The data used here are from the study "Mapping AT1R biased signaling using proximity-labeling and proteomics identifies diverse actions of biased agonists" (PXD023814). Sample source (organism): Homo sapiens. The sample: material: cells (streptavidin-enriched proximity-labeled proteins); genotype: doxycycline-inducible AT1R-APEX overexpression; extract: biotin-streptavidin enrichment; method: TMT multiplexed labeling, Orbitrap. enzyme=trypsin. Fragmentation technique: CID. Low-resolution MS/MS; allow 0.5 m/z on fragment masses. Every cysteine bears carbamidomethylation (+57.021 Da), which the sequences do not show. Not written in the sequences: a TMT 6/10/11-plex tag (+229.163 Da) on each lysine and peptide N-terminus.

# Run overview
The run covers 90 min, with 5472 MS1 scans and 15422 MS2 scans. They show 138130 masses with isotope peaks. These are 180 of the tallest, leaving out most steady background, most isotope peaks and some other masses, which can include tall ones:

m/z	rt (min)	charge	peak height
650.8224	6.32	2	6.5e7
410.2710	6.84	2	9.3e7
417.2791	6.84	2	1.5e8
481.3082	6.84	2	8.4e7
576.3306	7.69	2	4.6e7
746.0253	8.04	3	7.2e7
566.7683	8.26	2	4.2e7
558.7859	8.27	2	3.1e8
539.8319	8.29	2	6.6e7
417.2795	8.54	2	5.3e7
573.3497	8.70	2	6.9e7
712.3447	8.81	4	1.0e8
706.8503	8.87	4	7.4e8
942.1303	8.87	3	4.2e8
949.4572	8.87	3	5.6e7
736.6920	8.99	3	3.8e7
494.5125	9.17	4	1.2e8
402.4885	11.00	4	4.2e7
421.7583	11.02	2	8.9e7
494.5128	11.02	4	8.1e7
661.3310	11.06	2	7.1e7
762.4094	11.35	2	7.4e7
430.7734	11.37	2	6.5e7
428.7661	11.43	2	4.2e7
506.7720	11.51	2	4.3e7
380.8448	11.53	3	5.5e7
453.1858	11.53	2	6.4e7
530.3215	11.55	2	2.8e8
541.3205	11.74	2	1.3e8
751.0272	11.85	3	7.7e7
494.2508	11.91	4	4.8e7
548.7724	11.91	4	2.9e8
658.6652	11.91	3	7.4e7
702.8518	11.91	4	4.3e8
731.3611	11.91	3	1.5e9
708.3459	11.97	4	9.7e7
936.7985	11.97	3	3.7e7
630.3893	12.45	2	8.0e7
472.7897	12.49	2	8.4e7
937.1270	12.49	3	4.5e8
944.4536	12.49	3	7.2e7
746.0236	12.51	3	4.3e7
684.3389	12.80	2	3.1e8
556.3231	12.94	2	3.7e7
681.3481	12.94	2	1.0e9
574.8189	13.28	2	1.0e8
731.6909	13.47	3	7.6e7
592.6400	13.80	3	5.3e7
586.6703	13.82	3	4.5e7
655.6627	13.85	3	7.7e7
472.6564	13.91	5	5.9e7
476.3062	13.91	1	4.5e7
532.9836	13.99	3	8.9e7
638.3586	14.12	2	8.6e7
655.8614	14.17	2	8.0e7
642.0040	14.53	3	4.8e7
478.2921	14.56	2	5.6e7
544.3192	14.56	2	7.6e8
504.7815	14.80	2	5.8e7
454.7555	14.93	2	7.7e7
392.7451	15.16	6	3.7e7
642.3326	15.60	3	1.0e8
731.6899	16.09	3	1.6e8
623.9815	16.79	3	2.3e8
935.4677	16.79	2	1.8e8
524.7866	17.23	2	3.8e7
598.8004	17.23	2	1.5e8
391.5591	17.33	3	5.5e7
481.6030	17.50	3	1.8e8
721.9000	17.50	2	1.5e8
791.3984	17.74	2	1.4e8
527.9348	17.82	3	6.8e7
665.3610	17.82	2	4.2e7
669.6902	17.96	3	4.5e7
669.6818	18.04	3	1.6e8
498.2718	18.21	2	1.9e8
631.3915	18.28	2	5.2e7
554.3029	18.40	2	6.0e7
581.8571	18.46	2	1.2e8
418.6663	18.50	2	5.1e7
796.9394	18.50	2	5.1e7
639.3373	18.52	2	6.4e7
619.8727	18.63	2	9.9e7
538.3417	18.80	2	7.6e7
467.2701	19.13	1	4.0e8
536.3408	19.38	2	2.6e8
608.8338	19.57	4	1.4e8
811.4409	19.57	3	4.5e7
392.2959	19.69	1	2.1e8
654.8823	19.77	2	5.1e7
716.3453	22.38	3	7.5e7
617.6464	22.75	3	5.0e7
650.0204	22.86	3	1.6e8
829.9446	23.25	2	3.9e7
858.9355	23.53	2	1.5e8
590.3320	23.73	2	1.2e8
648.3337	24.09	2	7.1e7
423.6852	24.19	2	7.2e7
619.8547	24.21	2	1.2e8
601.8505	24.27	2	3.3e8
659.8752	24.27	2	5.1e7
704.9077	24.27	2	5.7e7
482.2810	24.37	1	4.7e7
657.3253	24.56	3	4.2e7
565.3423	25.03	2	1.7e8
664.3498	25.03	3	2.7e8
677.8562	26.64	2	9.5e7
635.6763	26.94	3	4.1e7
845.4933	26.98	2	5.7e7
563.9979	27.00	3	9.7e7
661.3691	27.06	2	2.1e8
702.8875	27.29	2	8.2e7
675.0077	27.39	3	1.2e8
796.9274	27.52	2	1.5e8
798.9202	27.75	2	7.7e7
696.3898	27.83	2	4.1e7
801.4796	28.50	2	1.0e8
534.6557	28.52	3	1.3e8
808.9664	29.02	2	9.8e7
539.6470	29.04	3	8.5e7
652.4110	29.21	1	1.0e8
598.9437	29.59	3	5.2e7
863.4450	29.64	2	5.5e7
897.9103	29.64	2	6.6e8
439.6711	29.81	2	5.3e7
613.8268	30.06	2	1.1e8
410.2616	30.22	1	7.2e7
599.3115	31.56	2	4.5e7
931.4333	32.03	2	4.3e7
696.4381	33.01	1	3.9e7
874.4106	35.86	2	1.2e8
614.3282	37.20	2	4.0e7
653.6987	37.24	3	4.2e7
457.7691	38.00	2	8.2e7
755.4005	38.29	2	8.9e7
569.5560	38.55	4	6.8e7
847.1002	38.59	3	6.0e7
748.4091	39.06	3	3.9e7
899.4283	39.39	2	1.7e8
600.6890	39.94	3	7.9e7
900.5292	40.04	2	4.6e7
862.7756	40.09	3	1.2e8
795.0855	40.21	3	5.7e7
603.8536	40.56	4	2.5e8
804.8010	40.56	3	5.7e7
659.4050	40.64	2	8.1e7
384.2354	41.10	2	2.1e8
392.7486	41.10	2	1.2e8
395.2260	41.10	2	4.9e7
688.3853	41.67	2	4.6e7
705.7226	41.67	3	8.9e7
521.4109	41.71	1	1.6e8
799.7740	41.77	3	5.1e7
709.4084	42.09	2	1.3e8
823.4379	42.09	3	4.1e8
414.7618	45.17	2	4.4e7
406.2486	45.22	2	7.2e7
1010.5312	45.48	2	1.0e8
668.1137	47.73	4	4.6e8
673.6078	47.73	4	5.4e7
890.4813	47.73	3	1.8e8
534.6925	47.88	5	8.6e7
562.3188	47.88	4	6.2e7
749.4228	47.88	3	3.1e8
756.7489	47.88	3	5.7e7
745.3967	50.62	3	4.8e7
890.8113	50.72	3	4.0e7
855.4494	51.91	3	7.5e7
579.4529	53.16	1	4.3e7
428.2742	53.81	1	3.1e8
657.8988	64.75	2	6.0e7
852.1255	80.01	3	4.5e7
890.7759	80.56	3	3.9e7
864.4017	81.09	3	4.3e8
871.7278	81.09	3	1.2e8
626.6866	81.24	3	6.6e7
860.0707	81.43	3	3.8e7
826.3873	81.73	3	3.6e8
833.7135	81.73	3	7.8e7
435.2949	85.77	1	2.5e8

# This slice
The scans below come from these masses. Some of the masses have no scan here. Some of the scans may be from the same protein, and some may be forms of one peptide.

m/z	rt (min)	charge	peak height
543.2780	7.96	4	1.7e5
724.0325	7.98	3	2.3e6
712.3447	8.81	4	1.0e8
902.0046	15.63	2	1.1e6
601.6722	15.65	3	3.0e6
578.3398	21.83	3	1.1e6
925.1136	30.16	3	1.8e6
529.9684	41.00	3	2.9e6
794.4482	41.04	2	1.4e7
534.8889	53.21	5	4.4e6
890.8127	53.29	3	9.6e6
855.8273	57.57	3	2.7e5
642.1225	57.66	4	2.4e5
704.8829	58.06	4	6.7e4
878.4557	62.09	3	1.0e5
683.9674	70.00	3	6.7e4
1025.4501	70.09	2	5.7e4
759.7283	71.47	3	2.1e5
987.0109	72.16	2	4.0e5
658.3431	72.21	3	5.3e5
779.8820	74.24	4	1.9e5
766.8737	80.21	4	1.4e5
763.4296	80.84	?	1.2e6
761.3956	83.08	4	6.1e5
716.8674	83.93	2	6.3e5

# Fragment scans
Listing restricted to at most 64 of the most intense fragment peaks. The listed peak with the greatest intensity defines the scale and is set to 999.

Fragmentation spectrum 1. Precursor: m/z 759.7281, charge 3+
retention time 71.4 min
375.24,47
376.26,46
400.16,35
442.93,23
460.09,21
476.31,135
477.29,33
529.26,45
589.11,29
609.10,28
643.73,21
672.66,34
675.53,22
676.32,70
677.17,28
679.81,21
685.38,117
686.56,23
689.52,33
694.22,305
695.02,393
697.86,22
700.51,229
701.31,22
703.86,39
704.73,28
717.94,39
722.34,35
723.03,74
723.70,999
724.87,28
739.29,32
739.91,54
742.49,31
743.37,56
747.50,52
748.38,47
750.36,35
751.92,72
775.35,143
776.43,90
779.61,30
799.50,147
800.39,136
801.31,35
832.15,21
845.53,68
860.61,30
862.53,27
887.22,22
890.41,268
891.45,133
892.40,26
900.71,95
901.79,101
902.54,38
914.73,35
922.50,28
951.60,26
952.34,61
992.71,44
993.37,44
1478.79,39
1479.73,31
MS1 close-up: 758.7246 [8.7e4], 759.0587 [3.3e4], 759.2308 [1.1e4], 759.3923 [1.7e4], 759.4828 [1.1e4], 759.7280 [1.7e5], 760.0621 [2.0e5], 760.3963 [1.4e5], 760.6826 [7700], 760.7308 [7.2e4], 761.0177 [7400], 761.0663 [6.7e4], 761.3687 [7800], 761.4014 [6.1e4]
Ranking:
  DLAFVDPDDCTPLLTVTR (near certain)
What each peak is: 375.24 = y3, 476.31 = y4, 799.50 = y7, 900.71 = y8, 694.22 = y12++, 751.92 = y13++, 529.26 = b3, 676.32 = b4, 775.35 = b5, 890.41 = b6, 689.52 = b10++, 1478.79 = b11, 739.91 = b11++, 685.38 = y6-NH3 or y12-H2O++, 901.79 = b14++ or y16-H2O++, 477.29 = y4 isotope, 677.17 = b4 isotope, 776.43 = b5 isotope, 891.45 = b6 isotope, 1479.73 = b11 isotope

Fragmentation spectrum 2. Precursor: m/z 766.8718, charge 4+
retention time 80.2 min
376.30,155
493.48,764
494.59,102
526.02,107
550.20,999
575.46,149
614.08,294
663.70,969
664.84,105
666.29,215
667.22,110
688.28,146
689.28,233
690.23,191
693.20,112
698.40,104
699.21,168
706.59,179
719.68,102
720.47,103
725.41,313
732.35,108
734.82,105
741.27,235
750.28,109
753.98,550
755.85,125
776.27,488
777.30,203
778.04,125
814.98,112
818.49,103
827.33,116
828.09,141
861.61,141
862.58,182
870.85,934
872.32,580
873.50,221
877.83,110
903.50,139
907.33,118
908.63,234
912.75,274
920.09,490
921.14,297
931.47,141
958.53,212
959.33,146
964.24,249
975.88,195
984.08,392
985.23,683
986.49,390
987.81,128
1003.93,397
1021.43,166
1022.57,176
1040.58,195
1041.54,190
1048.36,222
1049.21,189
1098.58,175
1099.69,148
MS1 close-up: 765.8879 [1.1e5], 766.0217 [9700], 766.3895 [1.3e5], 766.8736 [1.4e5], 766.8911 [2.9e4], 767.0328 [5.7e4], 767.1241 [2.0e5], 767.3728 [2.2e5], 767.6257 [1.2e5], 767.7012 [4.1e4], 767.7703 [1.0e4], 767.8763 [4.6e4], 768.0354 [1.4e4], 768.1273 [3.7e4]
Ranking:
  IEPGDMLLQVNDVNFENMSNDDAVR (near certain)
What each peak is: 689.28 = y6, 776.27 = y7, 907.33 = y8, 1021.43 = y9, 755.85 = y13++, 870.85 = y15++, 920.09 = y16++, 984.08 = y17++, 1040.58 = y18++, 741.27 = b5, 872.32 = b6, 1098.58 = b8, 778.04 = b12++, 827.33 = b13++, 1022.57 = b16++, 818.49 = b13-H2O++, 777.30 = y7 isotope, 873.50 = b6 isotope, 1099.69 = b8 isotope

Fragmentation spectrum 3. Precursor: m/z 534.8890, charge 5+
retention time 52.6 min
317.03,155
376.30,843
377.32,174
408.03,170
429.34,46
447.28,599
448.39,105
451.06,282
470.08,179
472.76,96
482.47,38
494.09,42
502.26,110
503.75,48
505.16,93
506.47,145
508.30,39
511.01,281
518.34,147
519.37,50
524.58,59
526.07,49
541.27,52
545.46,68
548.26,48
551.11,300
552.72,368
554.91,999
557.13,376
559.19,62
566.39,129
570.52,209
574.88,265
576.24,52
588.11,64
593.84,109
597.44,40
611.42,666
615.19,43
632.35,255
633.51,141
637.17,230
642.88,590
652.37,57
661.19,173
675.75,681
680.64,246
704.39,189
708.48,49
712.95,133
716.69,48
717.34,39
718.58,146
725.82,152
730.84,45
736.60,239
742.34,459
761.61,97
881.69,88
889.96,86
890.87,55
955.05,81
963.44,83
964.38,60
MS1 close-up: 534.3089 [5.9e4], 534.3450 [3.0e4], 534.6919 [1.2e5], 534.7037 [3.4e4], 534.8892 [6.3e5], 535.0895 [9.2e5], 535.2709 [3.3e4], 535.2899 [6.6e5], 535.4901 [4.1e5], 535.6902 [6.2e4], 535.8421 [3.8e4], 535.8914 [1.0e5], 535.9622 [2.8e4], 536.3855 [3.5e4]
Ranking:
  LGEHN(deam)IDVLEGNEQFINAAK (very likely)
What each peak is: 376.30 = y1, 447.28 = y2, 518.34 = y3, 632.35 = y4, 511.01 = y7++, 661.19 = y10++, 725.82 = y11++, 505.16 = b7++, 554.91 = b8++, 611.42 = b9++, 675.75 = b10++, 704.39 = b11++, 761.61 = b12++, 889.96 = b14++, 963.44 = b15++, 429.34 = y2-H2O, 377.32 = y1 isotope, 448.39 = y2 isotope, 519.37 = y3 isotope

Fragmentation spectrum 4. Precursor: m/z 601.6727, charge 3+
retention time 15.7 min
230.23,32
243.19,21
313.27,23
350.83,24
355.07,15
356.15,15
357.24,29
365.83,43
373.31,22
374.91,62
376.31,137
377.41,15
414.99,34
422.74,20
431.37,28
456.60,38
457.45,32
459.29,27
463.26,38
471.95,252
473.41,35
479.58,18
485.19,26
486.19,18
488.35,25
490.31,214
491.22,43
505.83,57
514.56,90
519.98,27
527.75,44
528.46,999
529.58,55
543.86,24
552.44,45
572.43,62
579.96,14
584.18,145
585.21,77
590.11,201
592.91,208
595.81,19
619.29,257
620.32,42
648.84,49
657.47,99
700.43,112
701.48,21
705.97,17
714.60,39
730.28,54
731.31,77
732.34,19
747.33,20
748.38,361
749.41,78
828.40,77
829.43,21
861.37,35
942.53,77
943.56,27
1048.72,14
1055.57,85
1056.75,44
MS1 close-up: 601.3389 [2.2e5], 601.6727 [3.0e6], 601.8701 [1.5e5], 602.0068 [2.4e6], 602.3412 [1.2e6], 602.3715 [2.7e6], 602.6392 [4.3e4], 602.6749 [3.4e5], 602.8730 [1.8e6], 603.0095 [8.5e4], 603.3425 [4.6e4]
Ranking:
  TQLQQNIEENK (near certain)
What each peak is: 376.31 = y1, 490.31 = y2, 619.29 = y3, 748.38 = y4, 488.35 = y6++, 552.44 = y7++, 459.29 = b2, 572.43 = b3, 700.43 = b4, 828.40 = b5, 942.53 = b6, 471.95 = b6++, 1055.57 = b7, 528.46 = b7++, 592.91 = b8++, 657.47 = b9++, 377.41 = y1 isotope, 491.22 = y2 isotope, 620.32 = y3 isotope, 701.48 = b4 isotope, 749.41 = y4 isotope, 829.43 = b5 isotope, 943.56 = b6 isotope, 1056.75 = b7 isotope

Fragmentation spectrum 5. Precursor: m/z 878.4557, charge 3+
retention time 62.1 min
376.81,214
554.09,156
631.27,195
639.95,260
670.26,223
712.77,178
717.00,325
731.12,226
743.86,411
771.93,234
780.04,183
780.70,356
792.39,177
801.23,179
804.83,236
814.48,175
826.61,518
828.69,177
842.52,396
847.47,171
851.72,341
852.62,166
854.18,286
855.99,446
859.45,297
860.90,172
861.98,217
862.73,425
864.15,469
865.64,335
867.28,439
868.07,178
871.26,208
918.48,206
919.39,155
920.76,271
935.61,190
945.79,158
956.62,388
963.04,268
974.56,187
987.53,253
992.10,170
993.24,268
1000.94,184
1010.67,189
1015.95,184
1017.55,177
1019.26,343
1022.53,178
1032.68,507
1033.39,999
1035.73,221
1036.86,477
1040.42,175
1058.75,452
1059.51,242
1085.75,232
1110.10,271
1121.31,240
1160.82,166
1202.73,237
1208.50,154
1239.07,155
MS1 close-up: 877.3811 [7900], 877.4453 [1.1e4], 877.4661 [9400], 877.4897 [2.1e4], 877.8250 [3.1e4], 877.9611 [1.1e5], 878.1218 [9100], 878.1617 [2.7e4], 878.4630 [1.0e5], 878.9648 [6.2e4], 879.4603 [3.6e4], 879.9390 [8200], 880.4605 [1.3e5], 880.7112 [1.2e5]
Ranking: none found

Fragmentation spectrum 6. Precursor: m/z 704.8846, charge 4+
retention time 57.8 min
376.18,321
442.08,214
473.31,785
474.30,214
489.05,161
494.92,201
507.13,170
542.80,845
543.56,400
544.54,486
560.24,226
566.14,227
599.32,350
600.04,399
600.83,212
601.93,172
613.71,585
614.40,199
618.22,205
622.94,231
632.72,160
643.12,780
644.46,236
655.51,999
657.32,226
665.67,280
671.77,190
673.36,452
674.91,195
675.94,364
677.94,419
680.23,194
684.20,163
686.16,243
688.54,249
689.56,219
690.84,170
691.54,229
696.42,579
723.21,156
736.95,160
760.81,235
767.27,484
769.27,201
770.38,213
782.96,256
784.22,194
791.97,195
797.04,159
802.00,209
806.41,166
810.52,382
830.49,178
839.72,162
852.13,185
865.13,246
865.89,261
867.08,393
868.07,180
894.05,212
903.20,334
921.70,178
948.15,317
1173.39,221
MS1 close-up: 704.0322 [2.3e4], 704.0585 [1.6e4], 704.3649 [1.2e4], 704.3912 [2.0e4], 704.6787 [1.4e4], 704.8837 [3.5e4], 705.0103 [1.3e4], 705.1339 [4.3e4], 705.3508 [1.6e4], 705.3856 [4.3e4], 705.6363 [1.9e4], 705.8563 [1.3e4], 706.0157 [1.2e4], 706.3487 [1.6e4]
Ranking:
  TPGLSQSLALSSDEILDDGQSPK (very likely)
What each peak is: 376.18 = y1, 473.31 = y2, 560.24 = y3, 688.54 = y4, 723.21 = y11++, 767.27 = y12++, 810.52 = y13++, 867.08 = y14++, 643.12 = b11++, 865.13 = b15++, 921.70 = b16++, 474.30 = y2 isotope

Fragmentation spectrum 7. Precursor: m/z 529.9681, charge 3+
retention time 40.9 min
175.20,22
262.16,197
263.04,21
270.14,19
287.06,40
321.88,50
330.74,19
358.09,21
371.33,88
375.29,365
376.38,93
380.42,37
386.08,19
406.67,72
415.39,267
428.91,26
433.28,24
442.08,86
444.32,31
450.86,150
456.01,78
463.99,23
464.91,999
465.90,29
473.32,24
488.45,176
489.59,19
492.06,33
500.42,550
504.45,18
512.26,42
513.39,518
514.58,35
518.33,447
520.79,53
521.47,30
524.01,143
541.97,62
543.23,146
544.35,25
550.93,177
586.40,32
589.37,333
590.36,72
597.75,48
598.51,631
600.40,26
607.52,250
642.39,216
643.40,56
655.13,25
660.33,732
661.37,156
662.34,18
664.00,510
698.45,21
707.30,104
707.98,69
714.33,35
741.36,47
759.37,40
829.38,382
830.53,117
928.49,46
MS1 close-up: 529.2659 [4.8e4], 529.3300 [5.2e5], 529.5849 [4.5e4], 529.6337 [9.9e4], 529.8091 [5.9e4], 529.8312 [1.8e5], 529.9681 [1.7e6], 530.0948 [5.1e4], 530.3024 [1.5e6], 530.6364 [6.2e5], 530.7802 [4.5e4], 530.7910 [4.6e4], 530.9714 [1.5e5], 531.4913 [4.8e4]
Ranking:
  DVVGNDVATILSR (near certain)
What each peak is: 175.20 = y1, 262.16 = y2, 375.29 = y3, 488.45 = y4, 589.37 = y5, 660.33 = y6, 759.37 = y7, 380.42 = y7++, 444.32 = b2, 543.23 = b3, 600.40 = b4, 714.33 = b5, 829.38 = b6, 415.39 = b6++, 928.49 = b7, 464.91 = b7++, 500.42 = b8++, 550.93 = b9++, 607.52 = b10++, 664.00 = b11++, 707.30 = b12++, 642.39 = y6-H2O, 371.33 = y7-H2O++, 598.51 = b10-H2O++, 376.38 = y3 isotope, 489.59 = y4 isotope, 544.35 = b3 isotope, 590.36 = y5 isotope, 661.37 = y6 isotope, 830.53 = b6 isotope

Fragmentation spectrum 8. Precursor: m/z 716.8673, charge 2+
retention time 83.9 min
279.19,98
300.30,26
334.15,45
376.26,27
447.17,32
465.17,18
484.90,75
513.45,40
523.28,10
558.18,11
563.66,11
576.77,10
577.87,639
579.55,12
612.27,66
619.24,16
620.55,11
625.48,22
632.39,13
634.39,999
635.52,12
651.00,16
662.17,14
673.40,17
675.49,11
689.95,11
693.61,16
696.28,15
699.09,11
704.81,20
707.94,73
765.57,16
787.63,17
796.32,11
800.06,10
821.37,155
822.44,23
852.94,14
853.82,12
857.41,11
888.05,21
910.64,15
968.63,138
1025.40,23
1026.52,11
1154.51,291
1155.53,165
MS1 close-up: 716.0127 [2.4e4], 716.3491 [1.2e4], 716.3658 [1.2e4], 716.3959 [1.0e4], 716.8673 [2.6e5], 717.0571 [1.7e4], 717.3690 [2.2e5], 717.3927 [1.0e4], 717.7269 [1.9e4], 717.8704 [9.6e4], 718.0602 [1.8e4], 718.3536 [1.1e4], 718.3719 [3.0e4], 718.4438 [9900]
Ranking:
  YAEDIFGELF (near certain)
What each peak is: 279.19 = y2, 612.27 = y5, 821.37 = b5, 968.63 = b6, 1025.40 = b7, 1154.51 = b8, 707.94 = precursor-H2O++, 1026.52 = b7 isotope, 1155.53 = b8 isotope

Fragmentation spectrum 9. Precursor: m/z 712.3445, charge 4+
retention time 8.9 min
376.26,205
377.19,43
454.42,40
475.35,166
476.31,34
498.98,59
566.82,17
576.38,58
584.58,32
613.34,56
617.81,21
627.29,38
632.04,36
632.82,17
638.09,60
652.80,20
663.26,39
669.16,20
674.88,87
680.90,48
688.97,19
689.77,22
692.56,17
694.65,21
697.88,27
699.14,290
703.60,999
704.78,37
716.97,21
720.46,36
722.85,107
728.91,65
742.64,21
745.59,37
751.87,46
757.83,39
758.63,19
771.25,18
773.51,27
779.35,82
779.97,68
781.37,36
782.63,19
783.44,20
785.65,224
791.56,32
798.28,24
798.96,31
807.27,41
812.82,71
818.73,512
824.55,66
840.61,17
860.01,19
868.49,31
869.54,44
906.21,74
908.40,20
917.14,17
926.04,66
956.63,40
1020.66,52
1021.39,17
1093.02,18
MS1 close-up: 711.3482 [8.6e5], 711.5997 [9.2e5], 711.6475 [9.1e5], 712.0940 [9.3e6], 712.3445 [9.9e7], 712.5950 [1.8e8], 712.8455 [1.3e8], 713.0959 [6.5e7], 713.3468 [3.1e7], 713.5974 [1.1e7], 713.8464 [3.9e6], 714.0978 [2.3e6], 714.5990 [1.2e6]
Ranking:
  APNTPASGANGDGSM(ox)SQTQSGSTVK and a sodium ion in place of a proton (+21.982 Da), position not fixed by the fragments (toss-up)
What each peak is: 376.26 = y1, 475.35 = y2, 576.38 = y3, 720.46 = y5, 926.04 = y16++, 613.34 = b4, 781.37 = b6, 868.49 = b7, 377.19 = y1 isotope, 476.31 = y2 isotope

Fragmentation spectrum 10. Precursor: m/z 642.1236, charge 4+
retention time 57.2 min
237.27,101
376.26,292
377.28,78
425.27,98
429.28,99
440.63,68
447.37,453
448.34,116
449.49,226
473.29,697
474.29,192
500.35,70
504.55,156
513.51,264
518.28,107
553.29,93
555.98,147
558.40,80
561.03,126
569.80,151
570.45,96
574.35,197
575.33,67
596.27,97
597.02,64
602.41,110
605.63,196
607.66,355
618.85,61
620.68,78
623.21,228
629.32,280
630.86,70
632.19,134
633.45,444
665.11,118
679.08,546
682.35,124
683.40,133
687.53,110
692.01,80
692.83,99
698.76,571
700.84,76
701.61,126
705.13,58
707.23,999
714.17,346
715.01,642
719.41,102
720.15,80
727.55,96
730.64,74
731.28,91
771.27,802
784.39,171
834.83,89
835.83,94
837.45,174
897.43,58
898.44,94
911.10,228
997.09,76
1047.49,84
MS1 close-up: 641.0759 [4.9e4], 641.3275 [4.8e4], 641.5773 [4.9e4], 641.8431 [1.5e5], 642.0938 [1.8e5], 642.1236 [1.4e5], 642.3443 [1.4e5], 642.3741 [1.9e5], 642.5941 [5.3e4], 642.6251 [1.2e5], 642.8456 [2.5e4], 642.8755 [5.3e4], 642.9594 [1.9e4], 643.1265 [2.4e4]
Ranking:
  AQPGVSETEEVALQPLLTPK (very likely)
What each peak is: 376.26 = y1, 473.29 = y2, 237.27 = y2++, 574.35 = y3, 687.53 = y4, 897.43 = y6, 449.49 = y6++, 513.51 = y7++, 605.63 = y9++, 719.41 = y11++, 784.39 = y12++, 429.28 = b2, 682.35 = b5, 898.44 = b7, 500.35 = b8++, 629.32 = b10++, 679.08 = b11++, 714.17 = b12++, 771.27 = b13++, 1047.49 = b18++, 834.83 = b14++ or y13++, 377.28 = y1 isotope, 474.29 = y2 isotope, 575.33 = y3 isotope

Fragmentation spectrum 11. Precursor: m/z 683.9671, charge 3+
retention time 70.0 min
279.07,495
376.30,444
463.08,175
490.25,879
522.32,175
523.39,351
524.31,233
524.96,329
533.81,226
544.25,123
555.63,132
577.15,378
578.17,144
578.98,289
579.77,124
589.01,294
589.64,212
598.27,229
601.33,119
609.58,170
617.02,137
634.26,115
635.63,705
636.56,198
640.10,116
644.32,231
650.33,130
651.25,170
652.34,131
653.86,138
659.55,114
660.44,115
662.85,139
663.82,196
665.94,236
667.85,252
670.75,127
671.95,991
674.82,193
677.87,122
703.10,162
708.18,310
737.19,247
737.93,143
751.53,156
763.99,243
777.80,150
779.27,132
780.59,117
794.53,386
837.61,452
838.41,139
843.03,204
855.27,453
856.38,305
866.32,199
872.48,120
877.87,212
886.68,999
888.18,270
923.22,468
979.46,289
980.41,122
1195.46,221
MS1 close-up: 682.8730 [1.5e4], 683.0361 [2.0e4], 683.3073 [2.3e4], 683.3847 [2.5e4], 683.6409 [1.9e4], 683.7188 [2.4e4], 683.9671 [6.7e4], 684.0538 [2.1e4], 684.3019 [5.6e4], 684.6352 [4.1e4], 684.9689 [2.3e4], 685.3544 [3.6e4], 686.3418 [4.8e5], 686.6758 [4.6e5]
Ranking:
  ECTMDLSEFMNPSPY (near certain)
What each peak is: 279.07 = y2, 463.08 = y4, 577.15 = y5, 708.18 = y6, 855.27 = y7, 866.32 = b5, 979.46 = b6, 490.25 = b6++, 533.81 = b7++, 1195.46 = b8, 598.27 = b8++, 671.95 = b9++, 737.19 = b10++, 794.53 = b11++, 843.03 = b12++, 886.68 = b13++, 662.85 = b9-H2O++, 677.87 = precursor-H2O+++, 578.17 = y5 isotope, 856.38 = y7 isotope, 980.41 = b6 isotope

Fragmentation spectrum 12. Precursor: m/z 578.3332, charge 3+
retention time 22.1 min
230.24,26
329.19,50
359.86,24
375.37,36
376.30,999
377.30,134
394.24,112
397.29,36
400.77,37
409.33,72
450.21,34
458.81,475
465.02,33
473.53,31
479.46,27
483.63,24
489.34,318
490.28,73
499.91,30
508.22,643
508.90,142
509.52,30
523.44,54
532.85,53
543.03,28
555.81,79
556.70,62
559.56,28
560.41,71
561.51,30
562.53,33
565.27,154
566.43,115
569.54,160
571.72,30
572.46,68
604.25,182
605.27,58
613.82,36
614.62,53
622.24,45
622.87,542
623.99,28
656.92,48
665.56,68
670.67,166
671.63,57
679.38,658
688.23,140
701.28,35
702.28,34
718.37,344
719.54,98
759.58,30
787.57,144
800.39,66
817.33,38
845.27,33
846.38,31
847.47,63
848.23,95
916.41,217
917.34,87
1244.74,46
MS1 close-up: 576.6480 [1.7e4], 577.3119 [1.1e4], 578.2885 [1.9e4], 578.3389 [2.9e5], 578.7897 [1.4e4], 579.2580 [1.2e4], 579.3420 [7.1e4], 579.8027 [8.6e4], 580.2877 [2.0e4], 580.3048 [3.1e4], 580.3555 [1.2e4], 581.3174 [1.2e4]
Ranking:
  VSGSQVEVNDIK (near certain)
What each peak is: 376.30 = y1, 489.34 = y2, 604.25 = y3, 718.37 = y4, 359.86 = y4++, 817.33 = y5, 409.33 = y5++, 523.44 = y7++, 329.19 = b1, 560.41 = b4, 688.23 = b5, 787.57 = b6, 394.24 = b6++, 916.41 = b7, 458.81 = b7++, 508.22 = b8++, 565.27 = b9++, 1244.74 = b10, 622.87 = b10++, 679.38 = b11++, 800.39 = y5-NH3, 377.30 = y1 isotope, 490.28 = y2 isotope, 561.51 = b4 isotope, 605.27 = y3 isotope, 719.54 = y4 isotope, 917.34 = b7 isotope

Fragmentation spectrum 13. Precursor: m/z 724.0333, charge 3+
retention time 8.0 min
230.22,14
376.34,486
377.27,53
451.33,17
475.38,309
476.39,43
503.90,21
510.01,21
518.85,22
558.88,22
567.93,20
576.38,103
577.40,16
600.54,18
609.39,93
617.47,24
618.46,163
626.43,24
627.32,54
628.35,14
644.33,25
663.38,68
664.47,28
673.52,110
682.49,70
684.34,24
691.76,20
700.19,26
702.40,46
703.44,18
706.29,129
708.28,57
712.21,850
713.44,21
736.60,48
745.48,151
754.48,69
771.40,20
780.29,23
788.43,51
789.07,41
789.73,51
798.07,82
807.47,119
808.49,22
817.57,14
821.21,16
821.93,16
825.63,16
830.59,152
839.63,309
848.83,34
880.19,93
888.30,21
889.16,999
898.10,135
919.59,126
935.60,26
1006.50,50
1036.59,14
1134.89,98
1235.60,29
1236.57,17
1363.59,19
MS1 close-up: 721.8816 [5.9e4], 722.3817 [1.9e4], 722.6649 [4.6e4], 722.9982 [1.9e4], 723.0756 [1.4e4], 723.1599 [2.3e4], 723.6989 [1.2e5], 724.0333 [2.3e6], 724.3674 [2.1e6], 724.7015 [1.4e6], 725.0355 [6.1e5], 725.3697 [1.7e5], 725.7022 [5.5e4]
Ranking:
  GANGDGSMSQTQSGSTVK (near certain)
What each peak is: 376.34 = y1, 475.38 = y2, 576.38 = y3, 663.38 = y4, 807.47 = y6, 935.60 = y7, 518.85 = y8++, 644.33 = b5, 788.43 = b7, 919.59 = b8, 1006.50 = b9, 503.90 = b9++, 567.93 = b10++, 1235.60 = b11, 618.46 = b11++, 1363.59 = b12, 682.49 = b12++, 754.48 = b14++, 798.07 = b15++, 702.40 = y5-H2O, 617.47 = y10-H2O++, 627.32 = b5-NH3, 684.34 = b6-NH3, 558.88 = b10-H2O++, 609.39 = b11-H2O++, 745.48 = b14-H2O++, 789.07 = b15-H2O++, 839.63 = b16-H2O++, 889.16 = b17-H2O++, 673.52 = b12-H2O++ or a6, 898.10 = b17++ or y16-H2O++, 377.27 = y1 isotope, 476.39 = y2 isotope, 577.40 = y3 isotope, 628.35 = b5-NH3 isotope, 664.47 = y4 isotope, 703.44 = y5-H2O isotope, 808.49 = y6 isotope, 1236.57 = b11 isotope

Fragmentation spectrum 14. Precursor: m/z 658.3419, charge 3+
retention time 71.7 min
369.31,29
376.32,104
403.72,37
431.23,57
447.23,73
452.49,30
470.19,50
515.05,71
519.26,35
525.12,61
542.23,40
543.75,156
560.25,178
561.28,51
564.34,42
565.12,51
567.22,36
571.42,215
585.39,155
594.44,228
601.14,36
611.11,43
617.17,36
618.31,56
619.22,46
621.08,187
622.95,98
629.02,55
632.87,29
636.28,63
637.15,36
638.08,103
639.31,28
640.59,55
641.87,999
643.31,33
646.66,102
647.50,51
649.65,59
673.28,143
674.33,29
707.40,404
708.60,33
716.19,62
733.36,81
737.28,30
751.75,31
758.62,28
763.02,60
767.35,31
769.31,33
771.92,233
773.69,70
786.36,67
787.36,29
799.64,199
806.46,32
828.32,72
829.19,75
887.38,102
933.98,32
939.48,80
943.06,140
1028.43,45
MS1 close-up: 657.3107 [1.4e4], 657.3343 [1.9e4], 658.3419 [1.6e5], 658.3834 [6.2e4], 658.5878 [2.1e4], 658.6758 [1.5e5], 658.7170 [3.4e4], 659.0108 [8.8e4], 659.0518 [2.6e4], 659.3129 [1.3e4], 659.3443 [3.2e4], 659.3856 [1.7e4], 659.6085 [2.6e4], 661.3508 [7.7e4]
Ranking:
  ATYATSDFTLLELNNA (very likely)
What each peak is: 431.23 = y4, 560.25 = y5, 673.28 = y6, 786.36 = y7, 887.38 = y8, 636.28 = b4, 737.28 = b5, 939.48 = b7, 543.75 = b8++, 594.44 = b9++, 707.40 = b11++, 771.92 = b12++, 542.23 = y5-H2O, 769.31 = y7-NH3, 618.31 = b4-H2O, 585.39 = b9-H2O++, 641.87 = b10-H2O++, 561.28 = y5 isotope, 674.33 = y6 isotope, 787.36 = y7 isotope

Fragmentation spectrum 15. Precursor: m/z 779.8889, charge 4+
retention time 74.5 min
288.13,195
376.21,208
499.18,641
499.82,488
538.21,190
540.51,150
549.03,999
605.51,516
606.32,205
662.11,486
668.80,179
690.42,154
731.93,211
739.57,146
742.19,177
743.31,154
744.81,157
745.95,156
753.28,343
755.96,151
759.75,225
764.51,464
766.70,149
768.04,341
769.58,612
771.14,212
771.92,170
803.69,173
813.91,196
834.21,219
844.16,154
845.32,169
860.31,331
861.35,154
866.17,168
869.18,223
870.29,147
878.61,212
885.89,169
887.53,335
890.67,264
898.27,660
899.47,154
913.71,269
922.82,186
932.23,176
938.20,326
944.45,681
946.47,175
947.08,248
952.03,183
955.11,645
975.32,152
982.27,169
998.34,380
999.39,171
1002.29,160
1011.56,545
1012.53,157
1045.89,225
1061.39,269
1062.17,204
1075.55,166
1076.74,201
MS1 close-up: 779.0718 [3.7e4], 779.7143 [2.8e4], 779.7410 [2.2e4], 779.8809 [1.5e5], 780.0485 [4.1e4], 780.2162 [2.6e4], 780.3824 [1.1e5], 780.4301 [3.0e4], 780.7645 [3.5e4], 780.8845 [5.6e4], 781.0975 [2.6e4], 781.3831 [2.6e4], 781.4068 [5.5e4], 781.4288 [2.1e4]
Ranking:
  VEESGEHVILGTGELYLDCVM(ox)HDLR (near certain)
What each peak is: 288.13 = y2, 946.47 = y7, 1061.39 = y8, 898.27 = y15++, 753.28 = y19+++, 887.53 = y23+++, 860.31 = b6, 499.18 = b7++, 549.03 = b8++, 605.51 = b9++, 662.11 = b10++, 690.42 = b11++, 769.58 = b13++, 834.21 = b14++, 890.67 = b15++, 861.35 = b6 isotope

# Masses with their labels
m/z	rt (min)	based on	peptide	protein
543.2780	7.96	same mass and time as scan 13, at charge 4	GANGDGSMSQTQSGSTVK	Protease 1 (P15636) of Achromobacter lyticus, a contaminant
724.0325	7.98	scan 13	GANGDGSMSQTQSGSTVK	Protease 1 (P15636) of Achromobacter lyticus, a contaminant
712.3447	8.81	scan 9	APNTPASGANGDGSM(ox)SQTQSGSTVK plus a sodium ion in place of a proton (+21.982 Da), site not determined (only a guess)	Protease 1 (P15636) of Achromobacter lyticus, a contaminant, if the peptide is right
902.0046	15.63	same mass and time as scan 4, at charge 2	TQLQQNIEENK	PPP1R9A
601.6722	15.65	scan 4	TQLQQNIEENK	PPP1R9A
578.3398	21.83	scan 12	VSGSQVEVNDIK	SRGAP2 (or a close relative)
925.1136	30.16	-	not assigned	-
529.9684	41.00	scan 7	DVVGNDVATILSR	WASF2
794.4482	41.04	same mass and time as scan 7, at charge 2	DVVGNDVATILSR	WASF2
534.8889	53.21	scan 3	LGEHN(deam)IDVLEGNEQFINAAK	Trypsin (P00761) of Sus scrofa, a contaminant
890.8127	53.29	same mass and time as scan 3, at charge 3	LGEHN(deam)IDVLEGNEQFINAAK	Trypsin (P00761) of Sus scrofa, a contaminant
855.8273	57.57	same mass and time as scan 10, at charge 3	AQPGVSETEEVALQPLLTPK	ZDHHC5
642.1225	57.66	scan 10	AQPGVSETEEVALQPLLTPK	ZDHHC5
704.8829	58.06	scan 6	TPGLSQSLALSSDEILDDGQSPK	a variant or close relative of PPP1R9A
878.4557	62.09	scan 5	not assigned	-
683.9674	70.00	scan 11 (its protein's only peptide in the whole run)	ECTMDLSEFMNPSPY	CLCN7 (rests on one peptide)
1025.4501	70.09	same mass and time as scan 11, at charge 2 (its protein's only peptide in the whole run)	ECTMDLSEFMNPSPY	CLCN7 (rests on one peptide)
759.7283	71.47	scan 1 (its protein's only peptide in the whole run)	DLAFVDPDDCTPLLTVTR	CNNM1 (rests on one peptide)
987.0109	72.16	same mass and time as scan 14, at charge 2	ATYATSDFTLLELNNA	Protease 1 (P15636) of Achromobacter lyticus, a contaminant
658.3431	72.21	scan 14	ATYATSDFTLLELNNA	Protease 1 (P15636) of Achromobacter lyticus, a contaminant
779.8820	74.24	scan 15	VEESGEHVILGTGELYLDCVM(ox)HDLR	EFTUD2
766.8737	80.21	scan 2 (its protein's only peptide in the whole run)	IEPGDMLLQVNDVNFENMSNDDAVR	DVL1P1 (or a close relative) (rests on one peptide)
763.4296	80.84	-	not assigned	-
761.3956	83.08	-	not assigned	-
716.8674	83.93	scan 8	YAEDIFGELF	WASF2 (or a close relative)

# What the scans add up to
- Scans 4 and 6: 2 peptides of Neurabin-1 (PPP1R9A, Q9ULJ8) or of its close relatives.
- Scans 7 and 8: 2 peptides of Actin-binding protein WASF2 (WASF2, Q9Y6W5). These scans cover residues 46-55 and 463-475 of its 498 residues. 1 of the peptides could also come from a close relative.
- Scans 13 and 14: 2 peptides of Protease 1 (P15636, Achromobacter lyticus), a common contaminant. These scans cover residues 294-327 of its 653 residues. Scan 9 may belong here too.